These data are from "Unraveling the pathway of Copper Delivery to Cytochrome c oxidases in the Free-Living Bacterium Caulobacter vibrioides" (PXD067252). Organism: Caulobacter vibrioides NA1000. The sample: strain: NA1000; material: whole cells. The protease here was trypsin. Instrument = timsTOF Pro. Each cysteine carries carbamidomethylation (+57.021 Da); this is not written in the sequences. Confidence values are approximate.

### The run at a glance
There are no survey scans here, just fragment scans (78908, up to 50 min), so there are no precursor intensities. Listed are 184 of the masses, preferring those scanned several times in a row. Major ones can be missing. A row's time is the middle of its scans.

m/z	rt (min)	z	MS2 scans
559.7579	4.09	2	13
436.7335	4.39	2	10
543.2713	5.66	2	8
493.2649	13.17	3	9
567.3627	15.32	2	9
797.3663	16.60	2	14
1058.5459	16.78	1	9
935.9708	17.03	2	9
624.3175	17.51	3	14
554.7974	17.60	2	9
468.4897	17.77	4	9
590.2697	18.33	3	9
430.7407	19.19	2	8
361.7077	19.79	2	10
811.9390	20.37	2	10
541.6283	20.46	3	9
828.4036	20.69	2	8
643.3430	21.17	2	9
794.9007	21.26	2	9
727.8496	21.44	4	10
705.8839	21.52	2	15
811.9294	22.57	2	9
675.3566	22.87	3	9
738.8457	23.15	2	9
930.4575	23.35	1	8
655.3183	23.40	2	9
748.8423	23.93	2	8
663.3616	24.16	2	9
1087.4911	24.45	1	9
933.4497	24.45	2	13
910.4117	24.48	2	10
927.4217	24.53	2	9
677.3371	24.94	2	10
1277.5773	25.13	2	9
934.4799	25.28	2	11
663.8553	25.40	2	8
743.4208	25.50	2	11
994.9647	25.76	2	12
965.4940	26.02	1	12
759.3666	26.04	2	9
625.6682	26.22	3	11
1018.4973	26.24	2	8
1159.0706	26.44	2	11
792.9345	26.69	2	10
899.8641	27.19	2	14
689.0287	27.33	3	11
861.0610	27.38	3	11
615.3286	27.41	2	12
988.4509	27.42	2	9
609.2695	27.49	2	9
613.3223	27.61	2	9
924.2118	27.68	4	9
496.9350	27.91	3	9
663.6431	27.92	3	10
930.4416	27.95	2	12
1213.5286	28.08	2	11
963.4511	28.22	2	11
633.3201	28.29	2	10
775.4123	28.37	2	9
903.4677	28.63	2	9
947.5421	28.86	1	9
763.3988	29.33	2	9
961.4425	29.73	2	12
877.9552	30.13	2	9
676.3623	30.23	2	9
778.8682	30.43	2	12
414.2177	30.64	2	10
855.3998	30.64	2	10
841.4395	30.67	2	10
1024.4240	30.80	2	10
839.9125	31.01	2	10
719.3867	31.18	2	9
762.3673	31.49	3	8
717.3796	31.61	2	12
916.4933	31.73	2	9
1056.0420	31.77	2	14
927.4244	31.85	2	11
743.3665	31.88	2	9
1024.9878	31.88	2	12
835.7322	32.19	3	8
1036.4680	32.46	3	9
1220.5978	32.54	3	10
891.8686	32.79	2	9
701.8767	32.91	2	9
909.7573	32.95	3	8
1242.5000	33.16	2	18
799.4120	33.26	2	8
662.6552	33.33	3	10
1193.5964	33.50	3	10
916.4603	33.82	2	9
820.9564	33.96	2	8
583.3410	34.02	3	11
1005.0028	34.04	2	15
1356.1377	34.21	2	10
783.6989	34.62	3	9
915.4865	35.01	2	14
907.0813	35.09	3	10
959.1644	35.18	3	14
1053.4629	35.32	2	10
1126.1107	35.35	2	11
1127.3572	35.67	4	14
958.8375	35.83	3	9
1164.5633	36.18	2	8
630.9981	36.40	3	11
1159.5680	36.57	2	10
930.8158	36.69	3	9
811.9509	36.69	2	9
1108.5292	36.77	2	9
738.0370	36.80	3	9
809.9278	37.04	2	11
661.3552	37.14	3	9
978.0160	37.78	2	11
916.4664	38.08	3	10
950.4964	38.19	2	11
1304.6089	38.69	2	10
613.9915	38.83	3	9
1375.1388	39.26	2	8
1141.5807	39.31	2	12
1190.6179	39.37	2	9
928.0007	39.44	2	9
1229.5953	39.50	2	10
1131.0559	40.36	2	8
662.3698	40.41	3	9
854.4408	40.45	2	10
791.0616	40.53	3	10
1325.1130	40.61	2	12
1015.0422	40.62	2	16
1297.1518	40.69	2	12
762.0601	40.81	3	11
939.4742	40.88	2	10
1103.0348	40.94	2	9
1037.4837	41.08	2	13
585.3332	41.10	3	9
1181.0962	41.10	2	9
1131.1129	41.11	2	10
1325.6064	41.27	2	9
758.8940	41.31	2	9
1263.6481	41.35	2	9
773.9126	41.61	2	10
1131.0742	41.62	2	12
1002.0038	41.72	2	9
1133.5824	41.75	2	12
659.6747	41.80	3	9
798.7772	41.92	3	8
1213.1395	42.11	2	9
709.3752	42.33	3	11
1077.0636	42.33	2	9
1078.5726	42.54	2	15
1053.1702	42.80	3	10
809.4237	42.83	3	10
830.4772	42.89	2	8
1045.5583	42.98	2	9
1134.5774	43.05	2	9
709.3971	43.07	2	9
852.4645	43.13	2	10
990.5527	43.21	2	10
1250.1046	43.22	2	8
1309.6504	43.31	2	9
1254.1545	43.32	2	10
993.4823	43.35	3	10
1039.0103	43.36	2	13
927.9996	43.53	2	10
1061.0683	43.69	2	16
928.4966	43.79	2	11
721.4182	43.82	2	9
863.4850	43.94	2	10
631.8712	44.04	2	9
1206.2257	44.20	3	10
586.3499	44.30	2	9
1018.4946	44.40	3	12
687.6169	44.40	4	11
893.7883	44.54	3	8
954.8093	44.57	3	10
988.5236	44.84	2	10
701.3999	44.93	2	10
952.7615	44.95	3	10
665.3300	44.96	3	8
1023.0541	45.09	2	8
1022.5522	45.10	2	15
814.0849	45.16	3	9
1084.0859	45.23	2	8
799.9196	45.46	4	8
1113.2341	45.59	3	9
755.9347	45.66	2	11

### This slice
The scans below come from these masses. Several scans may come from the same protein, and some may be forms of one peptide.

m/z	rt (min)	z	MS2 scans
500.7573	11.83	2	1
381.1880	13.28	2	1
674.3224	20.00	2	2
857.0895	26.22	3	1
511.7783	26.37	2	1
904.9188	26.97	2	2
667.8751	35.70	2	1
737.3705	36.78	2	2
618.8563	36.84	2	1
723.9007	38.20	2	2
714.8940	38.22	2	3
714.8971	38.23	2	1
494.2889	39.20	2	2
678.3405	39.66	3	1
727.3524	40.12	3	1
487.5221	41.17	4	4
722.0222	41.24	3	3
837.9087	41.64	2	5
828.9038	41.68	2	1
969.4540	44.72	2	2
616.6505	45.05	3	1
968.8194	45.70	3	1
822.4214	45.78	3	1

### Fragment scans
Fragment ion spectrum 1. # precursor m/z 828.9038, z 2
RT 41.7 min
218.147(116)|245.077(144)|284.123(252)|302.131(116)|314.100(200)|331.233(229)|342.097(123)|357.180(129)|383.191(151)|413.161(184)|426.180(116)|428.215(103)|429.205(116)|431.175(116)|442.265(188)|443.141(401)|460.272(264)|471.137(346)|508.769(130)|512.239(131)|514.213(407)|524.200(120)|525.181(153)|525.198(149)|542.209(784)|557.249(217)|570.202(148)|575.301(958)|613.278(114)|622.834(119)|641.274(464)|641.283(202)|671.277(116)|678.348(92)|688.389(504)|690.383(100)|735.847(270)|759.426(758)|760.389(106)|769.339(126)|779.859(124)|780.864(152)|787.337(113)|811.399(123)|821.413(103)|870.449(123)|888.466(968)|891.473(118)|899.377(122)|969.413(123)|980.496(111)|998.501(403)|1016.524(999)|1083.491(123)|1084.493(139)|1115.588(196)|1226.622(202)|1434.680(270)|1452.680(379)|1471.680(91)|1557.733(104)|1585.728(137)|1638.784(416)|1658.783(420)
Matched peaks: 218.15 y2 +AK; 331.23 y3 +L; 460.27 y4 +E; 575.30 y5 +D; 688.39 y6 +L; 759.43 y7 +A; 888.47 y8 +E; 1016.52 y9 +Q; 508.77 y9 2+; 1115.59 y10 +V; 1226.62 y11 +E[-18.0106]; 678.35 y12 2+ +E; 735.85 y13 2+ +D; 1557.73 y14 +S; 302.13 b3 +VSD; 431.18 b4 +E; 542.21 b5 +E[-18.0106]; 641.27 b6 +V; 769.34 b7 +Q; 969.41 b9 +EA; 442.27 y4-H2O; 870.45 y8-H2O; 998.50 y9-H2O; 1452.68 y13-H2O; 284.12 b3-H2O; 413.16 b4-H2O; 524.20 b5-H2O; 514.21 a5; 613.28 a6; 245.08 internal DE; 428.22 internal VQEA; 443.14 internal SDEE[-18.0106]
Likeliest peptide: VSDEE[-18.0106]VQEALDELAK
Estimated probability: 85%
Runners-up: none of these (prob. 15%)
Protein: Trigger factor (tig, B8GX17)

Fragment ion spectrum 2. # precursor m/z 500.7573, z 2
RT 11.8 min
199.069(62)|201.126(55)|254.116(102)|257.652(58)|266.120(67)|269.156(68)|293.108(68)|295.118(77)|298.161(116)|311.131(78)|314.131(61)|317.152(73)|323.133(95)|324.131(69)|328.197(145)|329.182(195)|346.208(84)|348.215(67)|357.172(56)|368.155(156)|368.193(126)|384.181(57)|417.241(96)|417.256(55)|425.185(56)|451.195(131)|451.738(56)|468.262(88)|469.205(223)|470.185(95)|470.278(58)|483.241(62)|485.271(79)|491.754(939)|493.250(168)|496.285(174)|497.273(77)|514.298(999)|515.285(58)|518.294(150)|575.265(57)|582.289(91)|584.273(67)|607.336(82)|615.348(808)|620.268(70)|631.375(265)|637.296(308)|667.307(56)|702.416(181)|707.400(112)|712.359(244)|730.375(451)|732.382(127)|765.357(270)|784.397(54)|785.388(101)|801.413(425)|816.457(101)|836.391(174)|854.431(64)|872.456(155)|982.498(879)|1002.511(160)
Matched peaks: 346.21 y3 +QAK; 417.24 y4 +A; 514.30 y5 +P; 257.65 y5 2+; 615.35 y6 +T; 730.38 y7 +D; 801.41 y8 +A; 872.46 y9 +A; 584.27 b6; 201.13 y2-NH3; 328.20 y3-H2O; 329.18 y3-NH3; 497.27 y5-NH3; 712.36 y7-H2O; 357.17 y7-NH3 2+; 784.40 y8-NH3; 854.43 y9-H2O; 254.12 b3-NH3; 368.16 b4-H2O; 469.21 b5-H2O; 470.19 b5-NH3; 637.30 b7-H2O; 765.36 b8-H2O; 836.39 b9-H2O; 491.75 p-H2O 2+; 368.19 internal PAQA
Likeliest peptide: QAADTPAQAK
Estimated probability: 99%
Protein: Cytochrome c-type biogenesis protein ccmI (CCNA_02850, A0A0H3CBP2)

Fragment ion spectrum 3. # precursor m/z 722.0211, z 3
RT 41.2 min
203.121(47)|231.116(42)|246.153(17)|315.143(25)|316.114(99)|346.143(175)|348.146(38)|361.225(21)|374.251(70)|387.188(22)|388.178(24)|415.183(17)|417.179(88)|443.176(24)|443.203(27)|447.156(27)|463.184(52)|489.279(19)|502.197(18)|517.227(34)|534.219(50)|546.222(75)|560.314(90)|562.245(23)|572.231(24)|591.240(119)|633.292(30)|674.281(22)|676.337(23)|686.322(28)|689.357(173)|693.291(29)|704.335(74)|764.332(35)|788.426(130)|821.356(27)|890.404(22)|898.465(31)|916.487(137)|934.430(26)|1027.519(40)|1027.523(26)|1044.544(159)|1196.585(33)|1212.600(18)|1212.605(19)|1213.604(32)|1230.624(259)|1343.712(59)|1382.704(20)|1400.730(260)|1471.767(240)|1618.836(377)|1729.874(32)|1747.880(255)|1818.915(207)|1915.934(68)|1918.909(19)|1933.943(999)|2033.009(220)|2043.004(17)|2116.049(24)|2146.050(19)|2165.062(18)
Matched peaks: 246.15 y2 +AR; 374.25 y3 +K; 489.28 y4 +D; 560.31 y5 +A; 689.36 y6 +E; 788.43 y7 +V; 916.49 y8 +Q; 1044.54 y9 +Q; 1230.62 y10 +W; 1343.71 y11 +I; 1400.73 y12 +G; 1471.77 y13 +A; 1618.84 y14 +F; 1747.88 y15 +E; 1818.92 y16 +A; 1933.94 y17 +D; 2033.01 y18 +V; 231.12 b2 +MV; 346.14 b3 +D; 417.18 b4 +A; 546.22 b5 +E; 693.29 b6 +F; 764.33 b7 +A; 821.36 b8 +G; 934.43 b9 +I; 1918.91 b17; 1027.52 y9-NH3; 1212.61 y10-H2O; 1213.60 y10-NH3; 1729.87 y15-H2O; 1915.93 y17-H2O; 203.12 a2; 315.14 internal WQ; 316.11 internal DAE; 415.18 internal VDAE; 443.20 internal WQQ; 463.18 internal DAEF
Likeliest peptide: MVDAEFAGIWQQVEADKAR
Estimated probability: 99%
Protein: Trigger factor (tig, B8GX17)

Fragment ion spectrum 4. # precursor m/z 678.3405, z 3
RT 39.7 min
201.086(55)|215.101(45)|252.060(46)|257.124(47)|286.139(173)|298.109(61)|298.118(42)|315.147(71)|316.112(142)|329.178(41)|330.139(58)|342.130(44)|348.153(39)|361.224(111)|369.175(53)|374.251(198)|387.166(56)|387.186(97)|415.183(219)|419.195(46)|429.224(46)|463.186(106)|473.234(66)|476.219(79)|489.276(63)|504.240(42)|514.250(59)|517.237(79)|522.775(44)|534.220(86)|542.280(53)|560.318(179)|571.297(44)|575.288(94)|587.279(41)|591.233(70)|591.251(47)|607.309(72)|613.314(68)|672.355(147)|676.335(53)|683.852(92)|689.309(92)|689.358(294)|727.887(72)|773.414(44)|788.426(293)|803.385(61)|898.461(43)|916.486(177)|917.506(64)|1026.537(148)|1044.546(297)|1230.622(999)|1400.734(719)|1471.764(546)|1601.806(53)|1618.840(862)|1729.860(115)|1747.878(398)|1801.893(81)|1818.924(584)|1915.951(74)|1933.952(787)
Against scan 3, this peptide measures about 131.04 Da lighter. The peaks in common include that scan's y9, y10, y12, y13, y14, y15, y16 and y17. Moved by the same mass: that scan's b3 to 215.10 (b2 here), b4 to 286.14 (b3 here), b5 to 415.18 (b4 here), b9 to 803.39 (b8 here).
Matched peaks: 374.25 y3 +KAR; 489.28 y4 +D; 560.32 y5 +A; 689.36 y6 +E; 788.43 y7 +V; 916.49 y8 +Q; 1044.55 y9 +Q; 522.78 y9 2+; 1230.62 y10 +W; 672.36 y11 2+ +I; 1400.73 y12 +G; 1471.76 y13 +A; 1618.84 y14 +F; 1747.88 y15 +E; 1818.92 y16 +A; 1933.95 y17 +D; 215.10 b2 +VD; 286.14 b3 +A; 415.18 b4 +E; 803.39 b8; 898.46 y8-H2O; 1026.54 y9-H2O; 607.31 y10-NH3 2+; 1601.81 y14-NH3; 1729.86 y15-H2O; 1801.89 y16-NH3; 1915.95 y17-H2O; 387.19 a4; 201.09 internal AE; 257.12 internal QQ; 315.15 internal WQ; 316.11 internal DAE; 348.15 internal AEF; 419.20 internal AEFA; 463.19 internal DAEF
Likeliest peptide: VDAEFAGIWQQVEADKAR
Estimated probability: 99%
Protein: Trigger factor (tig, B8GX17)

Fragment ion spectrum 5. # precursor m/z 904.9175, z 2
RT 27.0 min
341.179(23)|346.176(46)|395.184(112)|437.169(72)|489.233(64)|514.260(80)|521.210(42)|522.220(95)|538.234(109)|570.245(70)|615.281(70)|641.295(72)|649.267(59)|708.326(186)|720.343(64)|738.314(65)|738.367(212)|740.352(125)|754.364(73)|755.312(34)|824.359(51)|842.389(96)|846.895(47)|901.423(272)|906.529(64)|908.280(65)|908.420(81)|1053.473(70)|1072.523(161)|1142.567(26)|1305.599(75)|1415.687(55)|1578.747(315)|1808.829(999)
Matched peaks: 641.30 y6; 738.37 y7 +P; 901.42 y8 +Y; 1142.57 y11 +AGI; 708.33 y14 2+ +GTD; 1578.75 y15 +Y; 738.31 b7; 908.42 b9 +GI; 1305.60 b12 +YPH; 720.34 y7-H2O; 649.27 b6-H2O; 1053.47 b10-H2O; 1808.83 p; 437.17 internal YGTD; 521.21 internal PHGDN
Likeliest peptide: MVYGTDAGIYPHGDNAK
Estimated probability: 99%
Protein: L-lysine/L-arginine carboxypeptidase (CCNA_02754, A0A0H3CAM5)

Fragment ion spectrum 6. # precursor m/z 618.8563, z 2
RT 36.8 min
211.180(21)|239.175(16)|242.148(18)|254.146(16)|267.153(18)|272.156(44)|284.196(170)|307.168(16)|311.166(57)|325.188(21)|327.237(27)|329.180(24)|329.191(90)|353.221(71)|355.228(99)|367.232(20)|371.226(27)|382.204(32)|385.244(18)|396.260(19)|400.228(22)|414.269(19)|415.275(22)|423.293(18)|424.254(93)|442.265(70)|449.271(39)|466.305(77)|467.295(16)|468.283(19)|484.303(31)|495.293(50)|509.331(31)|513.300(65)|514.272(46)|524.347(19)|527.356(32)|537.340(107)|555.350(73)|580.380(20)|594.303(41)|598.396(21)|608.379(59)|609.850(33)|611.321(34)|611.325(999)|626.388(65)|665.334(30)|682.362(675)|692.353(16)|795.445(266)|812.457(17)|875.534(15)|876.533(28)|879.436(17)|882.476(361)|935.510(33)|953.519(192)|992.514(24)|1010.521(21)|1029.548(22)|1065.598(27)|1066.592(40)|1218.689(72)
Matched peaks: 329.19 y3 +PGR; 400.23 y4 +A; 514.27 y5 +N; 611.33 y6 +P; 682.36 y7 +A; 795.45 y8 +L; 882.48 y9 +S; 953.52 y10 +A; 1066.59 y11 +L; 284.20 b3 +GLL; 442.27 b5 +AS; 555.35 b6 +L; 626.39 b7 +A; 594.30 y6-NH3; 665.33 y7-NH3; 935.51 y10-H2O; 424.25 b5-H2O; 537.34 b6-H2O; 608.38 b7-H2O; 414.27 a5; 527.36 a6; 609.85 p-H2O 2+; 385.24 internal LLAS
Likeliest peptide: GLLASLAPNAPGR
Estimated probability: 99%
Protein: Cytochrome c-type biogenesis protein ccmI (CCNA_02850, A0A0H3CBP2)

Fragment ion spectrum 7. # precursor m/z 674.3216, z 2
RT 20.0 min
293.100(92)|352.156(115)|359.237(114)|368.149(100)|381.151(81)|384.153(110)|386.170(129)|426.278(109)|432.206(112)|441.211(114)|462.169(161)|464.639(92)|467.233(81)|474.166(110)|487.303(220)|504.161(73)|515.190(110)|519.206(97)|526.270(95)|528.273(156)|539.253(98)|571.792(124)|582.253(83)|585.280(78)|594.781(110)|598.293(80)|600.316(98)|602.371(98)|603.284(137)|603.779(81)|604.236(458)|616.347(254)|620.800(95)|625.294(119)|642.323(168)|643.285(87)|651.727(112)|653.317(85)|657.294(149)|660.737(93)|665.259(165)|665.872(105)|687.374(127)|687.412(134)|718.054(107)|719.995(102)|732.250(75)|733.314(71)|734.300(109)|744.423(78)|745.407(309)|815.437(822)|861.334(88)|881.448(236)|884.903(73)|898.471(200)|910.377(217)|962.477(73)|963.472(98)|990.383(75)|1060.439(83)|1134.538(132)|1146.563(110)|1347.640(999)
Matched peaks: 359.24 y3 +ALR; 487.30 y4 +Q; 616.35 y5 +E; 687.37 y6 +A; 815.44 y8 +AG; 962.48 y9 +M[+15.9949]; 539.25 y10 2+ +D; 1134.54 y11 +G; 603.28 y12 2+ +A; 386.17 b5; 604.24 b7 +M[+15.9949]A; 861.33 b10 +GAE; 1060.44 b12 +QA; 898.47 y9-CH4SO; 594.78 y12-NH3 2+; 368.15 b5-H2O; 515.19 b6-H2O; 642.32 p-CH4SO 2+; 1347.64 p
Likeliest peptide: AAAGDM[+15.9949]AGAEQALR
Estimated probability: 99%
Protein: Cytochrome c-type biogenesis protein ccmI (CCNA_02850, A0A0H3CBP2)

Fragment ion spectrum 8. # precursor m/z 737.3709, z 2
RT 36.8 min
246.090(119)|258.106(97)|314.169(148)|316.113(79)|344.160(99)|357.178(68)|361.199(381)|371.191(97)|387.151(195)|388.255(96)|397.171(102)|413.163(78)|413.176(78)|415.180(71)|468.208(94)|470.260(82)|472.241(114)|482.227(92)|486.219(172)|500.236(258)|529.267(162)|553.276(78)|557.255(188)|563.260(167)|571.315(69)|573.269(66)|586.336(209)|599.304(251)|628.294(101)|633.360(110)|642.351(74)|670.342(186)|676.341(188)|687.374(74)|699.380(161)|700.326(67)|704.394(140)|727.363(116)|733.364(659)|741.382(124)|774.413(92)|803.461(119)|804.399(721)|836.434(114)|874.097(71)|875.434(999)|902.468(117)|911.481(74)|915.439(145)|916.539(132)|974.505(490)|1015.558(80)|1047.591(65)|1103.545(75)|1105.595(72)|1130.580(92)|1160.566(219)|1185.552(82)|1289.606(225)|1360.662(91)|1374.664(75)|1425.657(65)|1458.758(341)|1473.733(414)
Matched peaks: 361.20 y2 +WR; 563.26 y4 +SD; 676.34 y5 +L; 733.36 y6 +G; 804.40 y7 +A; 875.43 y8 +A; 974.51 y9 +V; 1103.55 y10 +E; 1160.57 y11 +G; 1289.61 y12 +E; 1360.66 y13 +A; 314.17 b3 +IAE; 371.19 b4 +G; 500.24 b5 +E; 599.30 b6 +V; 670.34 b7 +A; 741.38 b8 +A; 911.48 b10 +GL; 482.23 b5-H2O; 472.24 a5; 1473.73 p; 258.11 internal AEG; 316.11 internal EGE; 357.18 internal GEVA; 387.15 internal AEGE; 415.18 internal EGEV
Likeliest peptide: IAEGEVAAGLSDWR
Estimated probability: 99%
Protein: Cytochrome c-type biogenesis protein ccmI (CCNA_02850, A0A0H3CBP2)

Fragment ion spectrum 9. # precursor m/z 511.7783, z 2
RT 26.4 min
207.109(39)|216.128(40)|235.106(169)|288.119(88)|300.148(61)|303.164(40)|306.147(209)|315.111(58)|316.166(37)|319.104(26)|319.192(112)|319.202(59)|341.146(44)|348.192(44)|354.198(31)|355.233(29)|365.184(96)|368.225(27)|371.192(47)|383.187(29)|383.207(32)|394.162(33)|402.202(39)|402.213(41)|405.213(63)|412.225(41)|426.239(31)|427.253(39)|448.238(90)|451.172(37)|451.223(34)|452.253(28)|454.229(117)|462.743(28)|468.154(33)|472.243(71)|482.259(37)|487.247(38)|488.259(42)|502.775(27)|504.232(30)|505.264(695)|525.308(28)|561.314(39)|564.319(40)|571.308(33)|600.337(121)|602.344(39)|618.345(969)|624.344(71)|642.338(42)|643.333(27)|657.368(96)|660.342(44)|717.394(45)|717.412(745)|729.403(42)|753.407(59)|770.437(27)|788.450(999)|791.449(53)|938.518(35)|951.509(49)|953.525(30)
Matched peaks: 319.20 y3 +TAK; 448.24 y4 +E; 505.26 y5 +G; 618.35 y6 +L; 717.41 y7 +V; 788.45 y8 +A; 951.51 y9 +Y; 235.11 b2 +AY; 306.15 b3 +A; 405.21 b4 +V; 487.25 y5-H2O; 600.34 y6-H2O; 770.44 y8-H2O; 207.11 a2; 502.78 p-H2O 2+; 288.12 internal GET
Likeliest peptide: AYAVLGETAK
Estimated probability: 99%
Protein: Cytochrome c-type biogenesis protein ccmI (CCNA_02850, A0A0H3CBP2)

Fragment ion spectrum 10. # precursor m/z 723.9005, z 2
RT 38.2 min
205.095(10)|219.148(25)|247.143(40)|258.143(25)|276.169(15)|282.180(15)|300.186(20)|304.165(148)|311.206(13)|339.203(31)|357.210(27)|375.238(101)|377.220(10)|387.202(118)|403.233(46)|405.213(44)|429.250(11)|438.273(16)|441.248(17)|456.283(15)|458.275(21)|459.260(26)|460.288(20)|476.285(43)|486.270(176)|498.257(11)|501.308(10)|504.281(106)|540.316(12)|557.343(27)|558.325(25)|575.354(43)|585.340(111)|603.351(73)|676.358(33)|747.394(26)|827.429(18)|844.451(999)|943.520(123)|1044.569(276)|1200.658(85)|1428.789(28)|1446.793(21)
Matched peaks: 276.17 y2 +TR; 460.29 y4 +LA; 676.36 y6 +SE; 747.39 y7 +A; 844.45 y8 +P; 943.52 y9 +V; 1044.57 y10 +T; 1200.66 y12 +GV; 247.14 b2 +VF; 304.17 b3 +G; 403.23 b4 +V; 504.28 b5 +T; 603.35 b6 +V; 827.43 y8-NH3; 486.27 b5-H2O; 585.34 b6-H2O; 219.15 a2; 375.24 a4; 476.29 a5; 575.35 a6; 1446.79 p; 205.10 internal FG; 258.14 internal GVT; 405.21 internal FGVT; 498.26 internal PASEL
Likeliest peptide: VFGVTVPASELATR
Estimated probability: 99%
Protein: Trigger factor (tig, B8GX17)

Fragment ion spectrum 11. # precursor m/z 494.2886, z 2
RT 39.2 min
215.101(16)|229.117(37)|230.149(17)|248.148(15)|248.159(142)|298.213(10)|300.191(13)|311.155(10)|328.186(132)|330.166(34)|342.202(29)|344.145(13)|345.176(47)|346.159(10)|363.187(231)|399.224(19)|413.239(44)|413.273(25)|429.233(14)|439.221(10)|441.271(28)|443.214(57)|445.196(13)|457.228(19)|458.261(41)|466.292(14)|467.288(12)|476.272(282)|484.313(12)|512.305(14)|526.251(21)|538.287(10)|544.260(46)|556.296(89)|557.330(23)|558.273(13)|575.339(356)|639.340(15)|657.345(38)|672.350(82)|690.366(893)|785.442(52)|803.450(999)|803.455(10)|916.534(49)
Matched peaks: 248.16 y2 +TK; 363.19 y3 +D; 476.27 y4 +L; 575.34 y5 +V; 690.37 y6 +D; 803.45 y7 +L; 916.53 y8 +L; 298.21 b3 +ALL; 413.24 b4 +D; 512.31 b5 +V; 230.15 y2-H2O; 345.18 y3-H2O; 346.16 y3-NH3; 458.26 y4-H2O; 557.33 y5-H2O; 672.35 y6-H2O; 785.44 y7-H2O; 484.31 a5; 215.10 internal DV; 229.12 internal LD; 328.19 internal LDV; 330.17 internal LDT; 342.20 internal LLD; 429.23 internal VLDT; 441.27 internal LLDV; 443.21 internal DVLD
Likeliest peptide: ALLDVLDTK
Estimated probability: 99%
Protein: Trigger factor (tig, B8GX17)

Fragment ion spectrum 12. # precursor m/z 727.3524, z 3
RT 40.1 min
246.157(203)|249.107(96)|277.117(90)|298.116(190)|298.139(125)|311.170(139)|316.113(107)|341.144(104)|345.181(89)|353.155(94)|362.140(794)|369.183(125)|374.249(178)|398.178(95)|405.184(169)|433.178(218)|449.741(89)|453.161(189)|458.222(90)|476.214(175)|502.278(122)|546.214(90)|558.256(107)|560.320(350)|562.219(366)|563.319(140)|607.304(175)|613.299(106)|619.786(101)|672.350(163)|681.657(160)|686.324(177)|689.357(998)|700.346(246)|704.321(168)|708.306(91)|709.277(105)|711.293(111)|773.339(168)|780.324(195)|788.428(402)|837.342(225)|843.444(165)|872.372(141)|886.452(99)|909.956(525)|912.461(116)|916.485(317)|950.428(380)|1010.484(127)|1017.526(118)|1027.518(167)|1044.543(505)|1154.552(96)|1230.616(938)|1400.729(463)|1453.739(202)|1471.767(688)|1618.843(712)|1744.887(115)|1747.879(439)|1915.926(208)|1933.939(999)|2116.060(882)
Against scan 3, the neutral mass is about 15.99 Da heavier. Recurring here: that scan's y8, y9, y10, y12, y13, y14, y15 and y17. Moved by the same mass: that scan's b3 to 362.14, b4 to 433.18, b5 to 562.22, b6 to 709.28, b7 to 780.32.
Matched peaks: 246.16 y2 +AR; 374.25 y3 +K; 560.32 y5 +AD; 689.36 y6 +E; 345.18 y6 2+; 788.43 y7 +V; 916.49 y8 +Q; 1044.54 y9 +Q; 1230.62 y10 +W; 672.35 y11 2+ +I; 1400.73 y12 +G; 1471.77 y13 +A; 1618.84 y14 +F; 1747.88 y15 +E; 909.96 y16 2+ +A; 1933.94 y17 +D; 362.14 b3 +M[+15.9949]VD; 433.18 b4 +A; 562.22 b5 +E; 709.28 b6 +F; 780.32 b7 +A; 837.34 b8 +G; 950.43 b9 +I; 449.74 y8-H2O 2+; 1027.52 y9-NH3; 607.30 y10-NH3 2+; 1453.74 y13-H2O; 1915.93 y17-H2O; 298.14 b3-CH4SO; 277.12 internal EF; 316.11 internal DAE
Likeliest peptide: M[+15.9949]VDAEFAGIWQQVEADKAR
Estimated probability: 99%
Protein: Trigger factor (tig, B8GX17)

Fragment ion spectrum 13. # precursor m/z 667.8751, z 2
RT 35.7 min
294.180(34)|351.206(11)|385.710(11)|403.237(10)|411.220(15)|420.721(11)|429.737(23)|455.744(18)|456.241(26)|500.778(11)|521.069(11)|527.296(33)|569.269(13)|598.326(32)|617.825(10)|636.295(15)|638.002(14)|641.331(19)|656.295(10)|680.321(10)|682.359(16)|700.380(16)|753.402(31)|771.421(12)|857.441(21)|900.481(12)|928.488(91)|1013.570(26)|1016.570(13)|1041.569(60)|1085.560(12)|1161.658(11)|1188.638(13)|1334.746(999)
Matched peaks: 294.18 y2 +FK; 527.30 b5; 598.33 b6 +A; 385.71 b8 2+ +TA; 857.44 b9 +S; 928.49 b10 +A; 1041.57 b11 +L; 1188.64 b12 +F; 682.36 b7-NH3; 753.40 b8-NH3; 420.72 b9-NH3 2+; 455.74 b10-H2O 2+; 456.24 b10-NH3 2+; 1013.57 a11; 1334.75 p
Likeliest peptide: RDAALATASALFK
Estimated probability: 99%
Protein: Cytochrome c-type biogenesis protein ccmI (CCNA_02850, A0A0H3CBP2)

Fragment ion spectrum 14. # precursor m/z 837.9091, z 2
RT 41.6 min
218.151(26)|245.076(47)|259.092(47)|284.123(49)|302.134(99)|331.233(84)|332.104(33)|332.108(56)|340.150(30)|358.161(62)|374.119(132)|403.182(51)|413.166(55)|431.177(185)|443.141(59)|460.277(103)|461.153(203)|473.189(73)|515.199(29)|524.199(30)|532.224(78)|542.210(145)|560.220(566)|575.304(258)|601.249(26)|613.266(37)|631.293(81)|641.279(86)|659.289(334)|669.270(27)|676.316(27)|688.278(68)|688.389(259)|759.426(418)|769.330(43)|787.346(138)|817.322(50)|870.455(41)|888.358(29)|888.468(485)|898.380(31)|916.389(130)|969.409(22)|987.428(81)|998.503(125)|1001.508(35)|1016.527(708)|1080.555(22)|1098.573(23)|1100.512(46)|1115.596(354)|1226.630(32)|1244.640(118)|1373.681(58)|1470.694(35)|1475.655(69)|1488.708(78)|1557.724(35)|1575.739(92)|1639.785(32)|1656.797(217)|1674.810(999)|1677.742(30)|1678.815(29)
Compared with scan 1, this peptide measures about 18.01 Da heavier. The peaks in common include scan 1's y3, y4, y5, y6, y7, y8, y9 and y10. Moved by the same mass: scan 1's b5 to 560.22, b6 to 659.29, b7 to 787.35, b9 to 987.43, y11 to 1244.64.
Matched peaks: 218.15 y2 +AK; 331.23 y3 +L; 460.28 y4 +E; 575.30 y5 +D; 688.39 y6 +L; 759.43 y7 +A; 888.47 y8 +E; 1016.53 y9 +Q; 1115.60 y10 +V; 1244.64 y11 +E; 1373.68 y12 +E; 1488.71 y13 +D; 1575.74 y14 +S; 302.13 b3 +VSD; 431.18 b4 +E; 560.22 b5 +E; 659.29 b6 +V; 787.35 b7 +Q; 916.39 b8 +E; 987.43 b9 +A; 1100.51 b10 +L; 870.46 y8-H2O; 1098.57 y10-NH3; 1226.63 y11-H2O; 1470.69 y13-H2O; 1557.72 y14-H2O; 284.12 b3-H2O; 413.17 b4-H2O; 542.21 b5-H2O; 641.28 b6-H2O; 769.33 b7-H2O; 898.38 b8-H2O; 969.41 b9-H2O; 403.18 a4; 532.22 a5; 631.29 a6; 1674.81 p; 245.08 internal DE; 259.09 internal EE; 332.11 internal SDE; 340.15 internal EEV-H2O; 358.16 internal EEV; 374.12 internal DEE; 461.15 internal SDEE; 473.19 internal DEEV
Likeliest peptide: VSDEEVQEALDELAK
Estimated probability: 99%
Protein: Trigger factor (tig, B8GX17)

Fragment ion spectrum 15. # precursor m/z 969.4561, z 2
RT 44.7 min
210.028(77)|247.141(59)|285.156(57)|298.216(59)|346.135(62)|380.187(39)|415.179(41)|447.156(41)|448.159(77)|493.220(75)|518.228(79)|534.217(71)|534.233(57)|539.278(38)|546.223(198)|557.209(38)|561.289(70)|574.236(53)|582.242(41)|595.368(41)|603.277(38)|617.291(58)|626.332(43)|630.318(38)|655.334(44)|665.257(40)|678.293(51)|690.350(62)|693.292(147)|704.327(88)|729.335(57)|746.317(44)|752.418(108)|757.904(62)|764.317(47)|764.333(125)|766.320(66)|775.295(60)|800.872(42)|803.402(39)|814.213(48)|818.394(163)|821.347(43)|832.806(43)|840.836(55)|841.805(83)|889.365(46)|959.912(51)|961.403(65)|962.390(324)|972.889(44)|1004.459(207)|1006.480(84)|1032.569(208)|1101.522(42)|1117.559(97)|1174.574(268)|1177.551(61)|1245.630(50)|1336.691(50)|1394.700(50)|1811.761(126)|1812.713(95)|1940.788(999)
Matched peaks: 561.29 y5; 818.39 y7 +Q[+0.9840]Q; 1004.46 y8 +W; 1117.56 y9 +I; 1174.57 y10 +G; 1245.63 y11 +A; 546.22 b5; 693.29 b6 +F; 764.33 b7 +A; 821.35 b8 +G; 746.32 b7-H2O; 518.23 a5
Likeliest peptide: MVDAEFAGIWQ[+0.9840]QVEADK
Estimated probability: 50%
Runners-up: MVDAEFAGIWQQ[+0.9840]VEADK (prob. 40%)
Protein: Trigger factor (tig, B8GX17)

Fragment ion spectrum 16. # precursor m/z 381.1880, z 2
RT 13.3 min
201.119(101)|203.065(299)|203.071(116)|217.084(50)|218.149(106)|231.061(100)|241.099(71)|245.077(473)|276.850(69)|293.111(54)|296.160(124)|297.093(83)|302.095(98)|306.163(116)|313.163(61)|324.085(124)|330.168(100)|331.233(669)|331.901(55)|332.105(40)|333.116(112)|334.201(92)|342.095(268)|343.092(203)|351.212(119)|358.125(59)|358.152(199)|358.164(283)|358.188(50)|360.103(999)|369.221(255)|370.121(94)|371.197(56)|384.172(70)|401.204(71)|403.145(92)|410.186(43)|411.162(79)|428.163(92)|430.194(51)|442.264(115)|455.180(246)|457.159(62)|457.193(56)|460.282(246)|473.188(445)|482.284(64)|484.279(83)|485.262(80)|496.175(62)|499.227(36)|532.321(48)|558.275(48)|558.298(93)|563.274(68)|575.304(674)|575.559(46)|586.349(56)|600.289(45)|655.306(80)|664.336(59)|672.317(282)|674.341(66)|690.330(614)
Matched peaks: 218.15 y2 +AK; 331.23 y3 +L; 460.28 y4 +E; 575.30 y5 +D; 690.33 y6 +D; 302.10 b3 +ADD; 442.26 y4-H2O; 558.28 y5-NH3; 672.32 y6-H2O; 342.10 internal DDE-H2O; 360.10 internal DDE; 473.19 internal DDEL
Likeliest peptide: ADDELAK
Estimated probability: 99%
Protein: Trigger factor (tig, B8GX17)

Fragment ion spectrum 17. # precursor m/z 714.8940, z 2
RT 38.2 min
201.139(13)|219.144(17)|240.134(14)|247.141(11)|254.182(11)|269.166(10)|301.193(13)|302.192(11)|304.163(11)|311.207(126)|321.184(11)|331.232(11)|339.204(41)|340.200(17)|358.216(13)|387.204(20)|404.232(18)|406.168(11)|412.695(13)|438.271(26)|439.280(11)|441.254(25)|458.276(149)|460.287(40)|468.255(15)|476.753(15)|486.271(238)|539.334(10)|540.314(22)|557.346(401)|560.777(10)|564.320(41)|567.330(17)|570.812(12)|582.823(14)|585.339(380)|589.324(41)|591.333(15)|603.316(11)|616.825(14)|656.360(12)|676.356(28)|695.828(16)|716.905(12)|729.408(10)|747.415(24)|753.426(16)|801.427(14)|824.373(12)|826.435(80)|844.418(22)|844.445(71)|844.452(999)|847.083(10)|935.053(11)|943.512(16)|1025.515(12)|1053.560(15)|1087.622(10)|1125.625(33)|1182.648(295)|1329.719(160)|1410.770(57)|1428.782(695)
Relative to scan 10, the neutral mass is about 18.01 Da lighter. Shared peaks include scan 10's b2, b3, y4, y6, y8 and y9. Shifted by that mass: scan 10's b5 to 486.27, b6 to 585.34, y12 to 1182.65.
Matched peaks: 460.29 y4; 589.32 y5 +E; 676.36 y6 +S; 844.45 y8 +PA; 943.51 y9 +V; 1125.63 y11 +VT[-18.0106]; 1182.65 y12 +G; 1329.72 y13 +F; 247.14 b2 +VF; 304.16 b3 +G; 486.27 b5 +VT[-18.0106]; 585.34 b6 +V; 753.43 b8 +PA; 826.44 y8-H2O; 582.82 y12-H2O 2+; 656.36 y13-H2O 2+; 468.26 b5-H2O; 567.33 b6-H2O; 458.28 a5; 557.35 a6; 1428.78 p; 240.13 internal GVT[-18.0106]; 339.20 internal GVT[-18.0106]V; 387.20 internal FGVT[-18.0106]
Likeliest peptide: VFGVT[-18.0106]VPASELATR
Estimated probability: 90%
Protein: Trigger factor (tig, B8GX17)

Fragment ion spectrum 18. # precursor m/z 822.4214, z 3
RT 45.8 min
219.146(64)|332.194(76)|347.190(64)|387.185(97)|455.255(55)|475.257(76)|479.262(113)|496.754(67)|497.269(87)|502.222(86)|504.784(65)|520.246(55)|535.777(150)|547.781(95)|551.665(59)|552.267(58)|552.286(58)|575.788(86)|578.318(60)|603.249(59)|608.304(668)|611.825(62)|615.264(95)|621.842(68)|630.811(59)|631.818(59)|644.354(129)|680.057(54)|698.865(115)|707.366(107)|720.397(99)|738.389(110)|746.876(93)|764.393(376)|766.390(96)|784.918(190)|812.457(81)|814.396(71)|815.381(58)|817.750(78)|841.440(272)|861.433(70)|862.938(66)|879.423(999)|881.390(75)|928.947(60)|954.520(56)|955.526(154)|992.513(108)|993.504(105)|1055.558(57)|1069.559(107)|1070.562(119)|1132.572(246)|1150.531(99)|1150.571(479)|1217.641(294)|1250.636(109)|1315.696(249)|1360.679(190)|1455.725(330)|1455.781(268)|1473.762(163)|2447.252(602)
Matched peaks: 332.19 y4; 479.26 y5 +F; 608.30 y6 +E; 707.37 y7 +V; 764.39 y8 +G; 879.42 y9 +D; 992.51 y10 +I; 496.75 y10 2+; 1150.57 y12 +GT; 575.79 y12 2+; 698.87 y14 2+ +FV; 615.26 b6; 841.44 b8 +LL; 954.52 b9 +I; 1069.56 b10 +D; 1315.70 b12 +FV; 1473.76 b14 +GT; 1132.57 y12-H2O; 1455.73 b14-H2O; 784.92 b15-H2O 2+; 387.19 internal GTID; 475.26 internal IDFV; 1070.56 b10 isotope
Likeliest peptide: AKDGDQLLIDFVGTIDGVEFAGGK
Estimated probability: 99%
Protein: Trigger factor (tig, B8GX17)

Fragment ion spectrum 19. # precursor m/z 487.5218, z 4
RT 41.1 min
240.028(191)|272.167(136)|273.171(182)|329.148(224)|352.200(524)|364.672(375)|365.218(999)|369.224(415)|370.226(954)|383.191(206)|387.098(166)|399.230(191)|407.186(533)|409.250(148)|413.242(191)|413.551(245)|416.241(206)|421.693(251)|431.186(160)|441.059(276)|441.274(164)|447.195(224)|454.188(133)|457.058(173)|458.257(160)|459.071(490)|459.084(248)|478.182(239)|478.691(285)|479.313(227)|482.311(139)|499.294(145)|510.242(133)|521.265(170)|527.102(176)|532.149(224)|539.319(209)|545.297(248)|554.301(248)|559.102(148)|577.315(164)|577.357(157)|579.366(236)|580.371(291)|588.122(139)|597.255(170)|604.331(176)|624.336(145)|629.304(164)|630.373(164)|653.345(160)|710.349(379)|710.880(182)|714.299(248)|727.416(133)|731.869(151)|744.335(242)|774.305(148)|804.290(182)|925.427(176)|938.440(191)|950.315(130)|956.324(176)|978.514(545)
Matched peaks: 272.17 y2 +PR; 369.22 y3 +P; 482.31 y4 +L; 579.37 y5 +P; 978.51 y8 +HDF; 604.33 y10 2+ +TK; 413.24 b4; 352.20 y3-NH3; 653.35 y11-NH3 2+; 545.30 b10-NH3 2+
Likeliest peptide: ALLDVLDTKHDFPLPPR
Estimated probability: 90%
Protein: Trigger factor (tig, B8GX17)

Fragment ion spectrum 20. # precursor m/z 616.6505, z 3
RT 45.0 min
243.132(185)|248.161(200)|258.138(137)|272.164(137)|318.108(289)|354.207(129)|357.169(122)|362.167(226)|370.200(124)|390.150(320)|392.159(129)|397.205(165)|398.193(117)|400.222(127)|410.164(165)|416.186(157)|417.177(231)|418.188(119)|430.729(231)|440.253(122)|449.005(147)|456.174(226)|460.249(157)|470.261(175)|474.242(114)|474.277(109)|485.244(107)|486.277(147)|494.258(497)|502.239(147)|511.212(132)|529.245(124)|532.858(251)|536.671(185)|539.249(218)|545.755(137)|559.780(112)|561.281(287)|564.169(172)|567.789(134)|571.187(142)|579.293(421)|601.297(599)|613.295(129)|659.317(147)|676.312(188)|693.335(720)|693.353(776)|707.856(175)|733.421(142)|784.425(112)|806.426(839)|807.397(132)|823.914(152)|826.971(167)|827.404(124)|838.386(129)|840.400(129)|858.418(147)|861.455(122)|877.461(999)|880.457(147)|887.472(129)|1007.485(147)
Matched peaks: 248.16 y2 +TK; 579.29 y5 +ETT; 693.34 y6 +N; 806.43 y7 +L; 877.46 y8 +A; 567.79 y10 2+ +EQ; 502.24 b5; 601.30 b6 +V; 561.28 y5-H2O; 676.31 y6-NH3; 430.73 y8-NH3 2+; 494.26 y9-H2O 2+; 823.91 y15-NH3 2+; 880.46 y16-NH3 2+; 417.18 internal MGEV; 470.26 internal VIEQ
Likeliest peptide: ALMGEVIEQALNETTTK
Estimated probability: 99%
Protein: Trigger factor (tig, B8GX17)

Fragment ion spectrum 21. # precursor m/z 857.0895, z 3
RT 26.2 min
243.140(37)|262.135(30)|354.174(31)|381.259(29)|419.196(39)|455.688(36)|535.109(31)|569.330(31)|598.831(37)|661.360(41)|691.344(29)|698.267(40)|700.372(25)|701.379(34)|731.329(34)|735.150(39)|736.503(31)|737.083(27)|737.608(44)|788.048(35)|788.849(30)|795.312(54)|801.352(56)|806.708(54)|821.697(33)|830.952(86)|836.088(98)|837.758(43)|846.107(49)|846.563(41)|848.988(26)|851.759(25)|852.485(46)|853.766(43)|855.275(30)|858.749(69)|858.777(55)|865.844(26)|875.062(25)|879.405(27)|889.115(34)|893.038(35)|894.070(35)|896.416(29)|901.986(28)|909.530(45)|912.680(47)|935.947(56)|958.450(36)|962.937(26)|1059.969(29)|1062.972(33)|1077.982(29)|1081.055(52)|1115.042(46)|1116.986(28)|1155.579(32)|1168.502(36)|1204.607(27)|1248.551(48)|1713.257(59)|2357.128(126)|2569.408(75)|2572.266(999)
Matched peaks: 262.14 y2 +DK; 698.27 y6; 795.31 y7 +P; 1248.55 y11; 801.35 y15 2+; 879.41 y16 2+ +R; 935.95 y17 2+ +L; 2357.13 y21; 661.36 b12 2+; 830.95 b15 2+ +PEL; 1081.06 b20 2+; 701.38 b13-NH3 2+
Likeliest peptide: VLEDNKLRPAGQPELNPSSDM[+15.9949]DK
Estimated probability: 90%
Protein: Trigger factor (tig, B8GX17)

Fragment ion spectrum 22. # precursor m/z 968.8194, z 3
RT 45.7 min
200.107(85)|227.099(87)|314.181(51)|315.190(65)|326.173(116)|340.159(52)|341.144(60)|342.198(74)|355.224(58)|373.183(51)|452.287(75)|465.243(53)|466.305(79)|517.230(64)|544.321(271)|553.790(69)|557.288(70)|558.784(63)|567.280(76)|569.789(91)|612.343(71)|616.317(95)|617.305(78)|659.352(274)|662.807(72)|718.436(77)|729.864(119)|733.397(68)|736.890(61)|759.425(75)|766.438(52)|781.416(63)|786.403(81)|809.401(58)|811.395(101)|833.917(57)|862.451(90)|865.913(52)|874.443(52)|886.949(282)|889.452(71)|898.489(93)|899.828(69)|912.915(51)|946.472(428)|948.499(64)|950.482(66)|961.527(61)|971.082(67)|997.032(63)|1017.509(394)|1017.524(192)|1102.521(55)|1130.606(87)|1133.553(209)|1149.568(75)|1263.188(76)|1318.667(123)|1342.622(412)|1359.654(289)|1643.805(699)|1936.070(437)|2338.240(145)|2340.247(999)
Matched peaks: 544.32 y5; 659.35 y6 +D; 889.45 y8 +MV; 946.47 y9 +G; 1017.51 y10 +A; 1130.61 y11 +I; 1318.67 y13 +GM; 1133.55 b12; 1359.65 b14 +PE; 1643.81 b17 +VQG; 557.29 y11-NH3 2+; 1149.57 y23-NH3 2+; 1342.62 b14-NH3; 326.17 internal PEV; 341.14 internal NPE; 465.24 internal PQPAA
Likeliest peptide: LPGPQPAAESANPEVQGMIAGMVDGLAQR
Estimated probability: 90%
Protein: Cytochrome c-type biogenesis protein ccmI (CCNA_02850, A0A0H3CBP2)

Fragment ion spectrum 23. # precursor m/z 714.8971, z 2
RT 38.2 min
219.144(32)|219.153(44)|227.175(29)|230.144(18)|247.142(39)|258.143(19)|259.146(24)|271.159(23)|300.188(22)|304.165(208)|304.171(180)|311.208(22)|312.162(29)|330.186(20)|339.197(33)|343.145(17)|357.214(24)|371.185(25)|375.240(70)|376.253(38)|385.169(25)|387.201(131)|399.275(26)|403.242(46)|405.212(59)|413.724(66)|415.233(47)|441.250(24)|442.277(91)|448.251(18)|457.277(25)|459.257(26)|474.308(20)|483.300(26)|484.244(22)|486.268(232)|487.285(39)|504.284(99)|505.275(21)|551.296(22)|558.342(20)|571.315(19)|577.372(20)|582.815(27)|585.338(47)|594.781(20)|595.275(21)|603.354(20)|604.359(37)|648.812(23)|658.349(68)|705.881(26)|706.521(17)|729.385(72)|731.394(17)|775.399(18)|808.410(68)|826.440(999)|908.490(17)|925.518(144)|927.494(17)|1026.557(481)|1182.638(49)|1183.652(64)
The same precursor as scan 17 and at about the same time. A modification may sit on another residue here, which would move the fragments between the two sites. The peaks in common include scan 17's b2, b3 and y12.
Matched peaks: 442.28 y4; 571.32 y5 +E; 658.35 y6 +S; 729.39 y7 +A; 826.44 y8 +P; 413.72 y8 2+; 925.52 y9 +V; 1026.56 y10 +T; 1182.64 y12 +GV; 247.14 b2 +VF; 304.17 b3 +G; 403.24 b4 +V; 504.28 b5 +T; 603.35 b6 +V; 312.16 y3-NH3; 405.21 y8-NH3 2+; 908.49 y9-NH3; 505.28 y10-NH3 2+; 582.82 y12-H2O 2+; 486.27 b5-H2O; 585.34 b6-H2O; 219.15 a2; 375.24 a4; 705.88 p-H2O 2+; 258.14 internal GVT; 357.21 internal GVTV; 385.17 internal PASE
Likeliest peptide: VFGVTVPASELAT[-18.0106]R
Estimated probability: 85%
Runners-up: none of these (prob. 15%)
Protein: Trigger factor (tig, B8GX17)

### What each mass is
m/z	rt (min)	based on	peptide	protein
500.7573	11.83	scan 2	QAADTPAQAK	Cytochrome c-type biogenesis protein ccmI (A0A0H3CBP2)
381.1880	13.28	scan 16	ADDELAK	tig
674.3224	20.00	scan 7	AAAGDM[+15.9949]AGAEQALR	Cytochrome c-type biogenesis protein ccmI (A0A0H3CBP2)
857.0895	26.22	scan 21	VLEDNKLRPAGQPELNPSSDM[+15.9949]DK	tig
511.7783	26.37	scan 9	AYAVLGETAK	Cytochrome c-type biogenesis protein ccmI (A0A0H3CBP2)
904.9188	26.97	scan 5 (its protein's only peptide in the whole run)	MVYGTDAGIYPHGDNAK	L-lysine/L-arginine carboxypeptidase (A0A0H3CAM5) (rests on one peptide)
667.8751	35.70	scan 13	RDAALATASALFK	Cytochrome c-type biogenesis protein ccmI (A0A0H3CBP2)
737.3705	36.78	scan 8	IAEGEVAAGLSDWR	Cytochrome c-type biogenesis protein ccmI (A0A0H3CBP2)
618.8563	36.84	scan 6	GLLASLAPNAPGR	Cytochrome c-type biogenesis protein ccmI (A0A0H3CBP2)
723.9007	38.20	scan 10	VFGVTVPASELATR	tig
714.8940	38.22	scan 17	VFGVT[-18.0106]VPASELATR	tig
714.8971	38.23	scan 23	VFGVTVPASELAT[-18.0106]R	tig
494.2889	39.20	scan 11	ALLDVLDTK	tig
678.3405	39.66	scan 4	VDAEFAGIWQQVEADKAR	tig
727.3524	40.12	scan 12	M[+15.9949]VDAEFAGIWQQVEADKAR	tig
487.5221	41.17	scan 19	ALLDVLDTKHDFPLPPR	tig
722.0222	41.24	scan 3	MVDAEFAGIWQQVEADKAR	tig
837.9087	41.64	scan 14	VSDEEVQEALDELAK	tig
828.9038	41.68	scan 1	VSDEE[-18.0106]VQEALDELAK	tig
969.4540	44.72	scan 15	MVDAEFAGIWQ[+0.9840]QVEADK (site uncertain)	tig
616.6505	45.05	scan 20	ALMGEVIEQALNETTTK	tig
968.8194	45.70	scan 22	LPGPQPAAESANPEVQGMIAGMVDGLAQR	Cytochrome c-type biogenesis protein ccmI (A0A0H3CBP2)
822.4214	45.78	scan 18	AKDGDQLLIDFVGTIDGVEFAGGK	tig

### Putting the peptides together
- Scans 1, 3, 4, 10, 11, 12, 14, 15, 16, 17, 18, 19, 20, 21 and 23: 11 peptides of Trigger factor (tig, B8GX17). These scans cover residues 14-27, 61-100, 137-151, 166-189, 256-262 and 295-330 of its 452 residues.
- Scans 2, 6, 7, 8, 9, 13 and 22: 7 peptides of Cytochrome c-type biogenesis protein ccmI (CCNA_02850, A0A0H3CBP2). These scans cover residues 166-179, 237-263, 279-307, 324-346 and 357-366 of its 370 residues.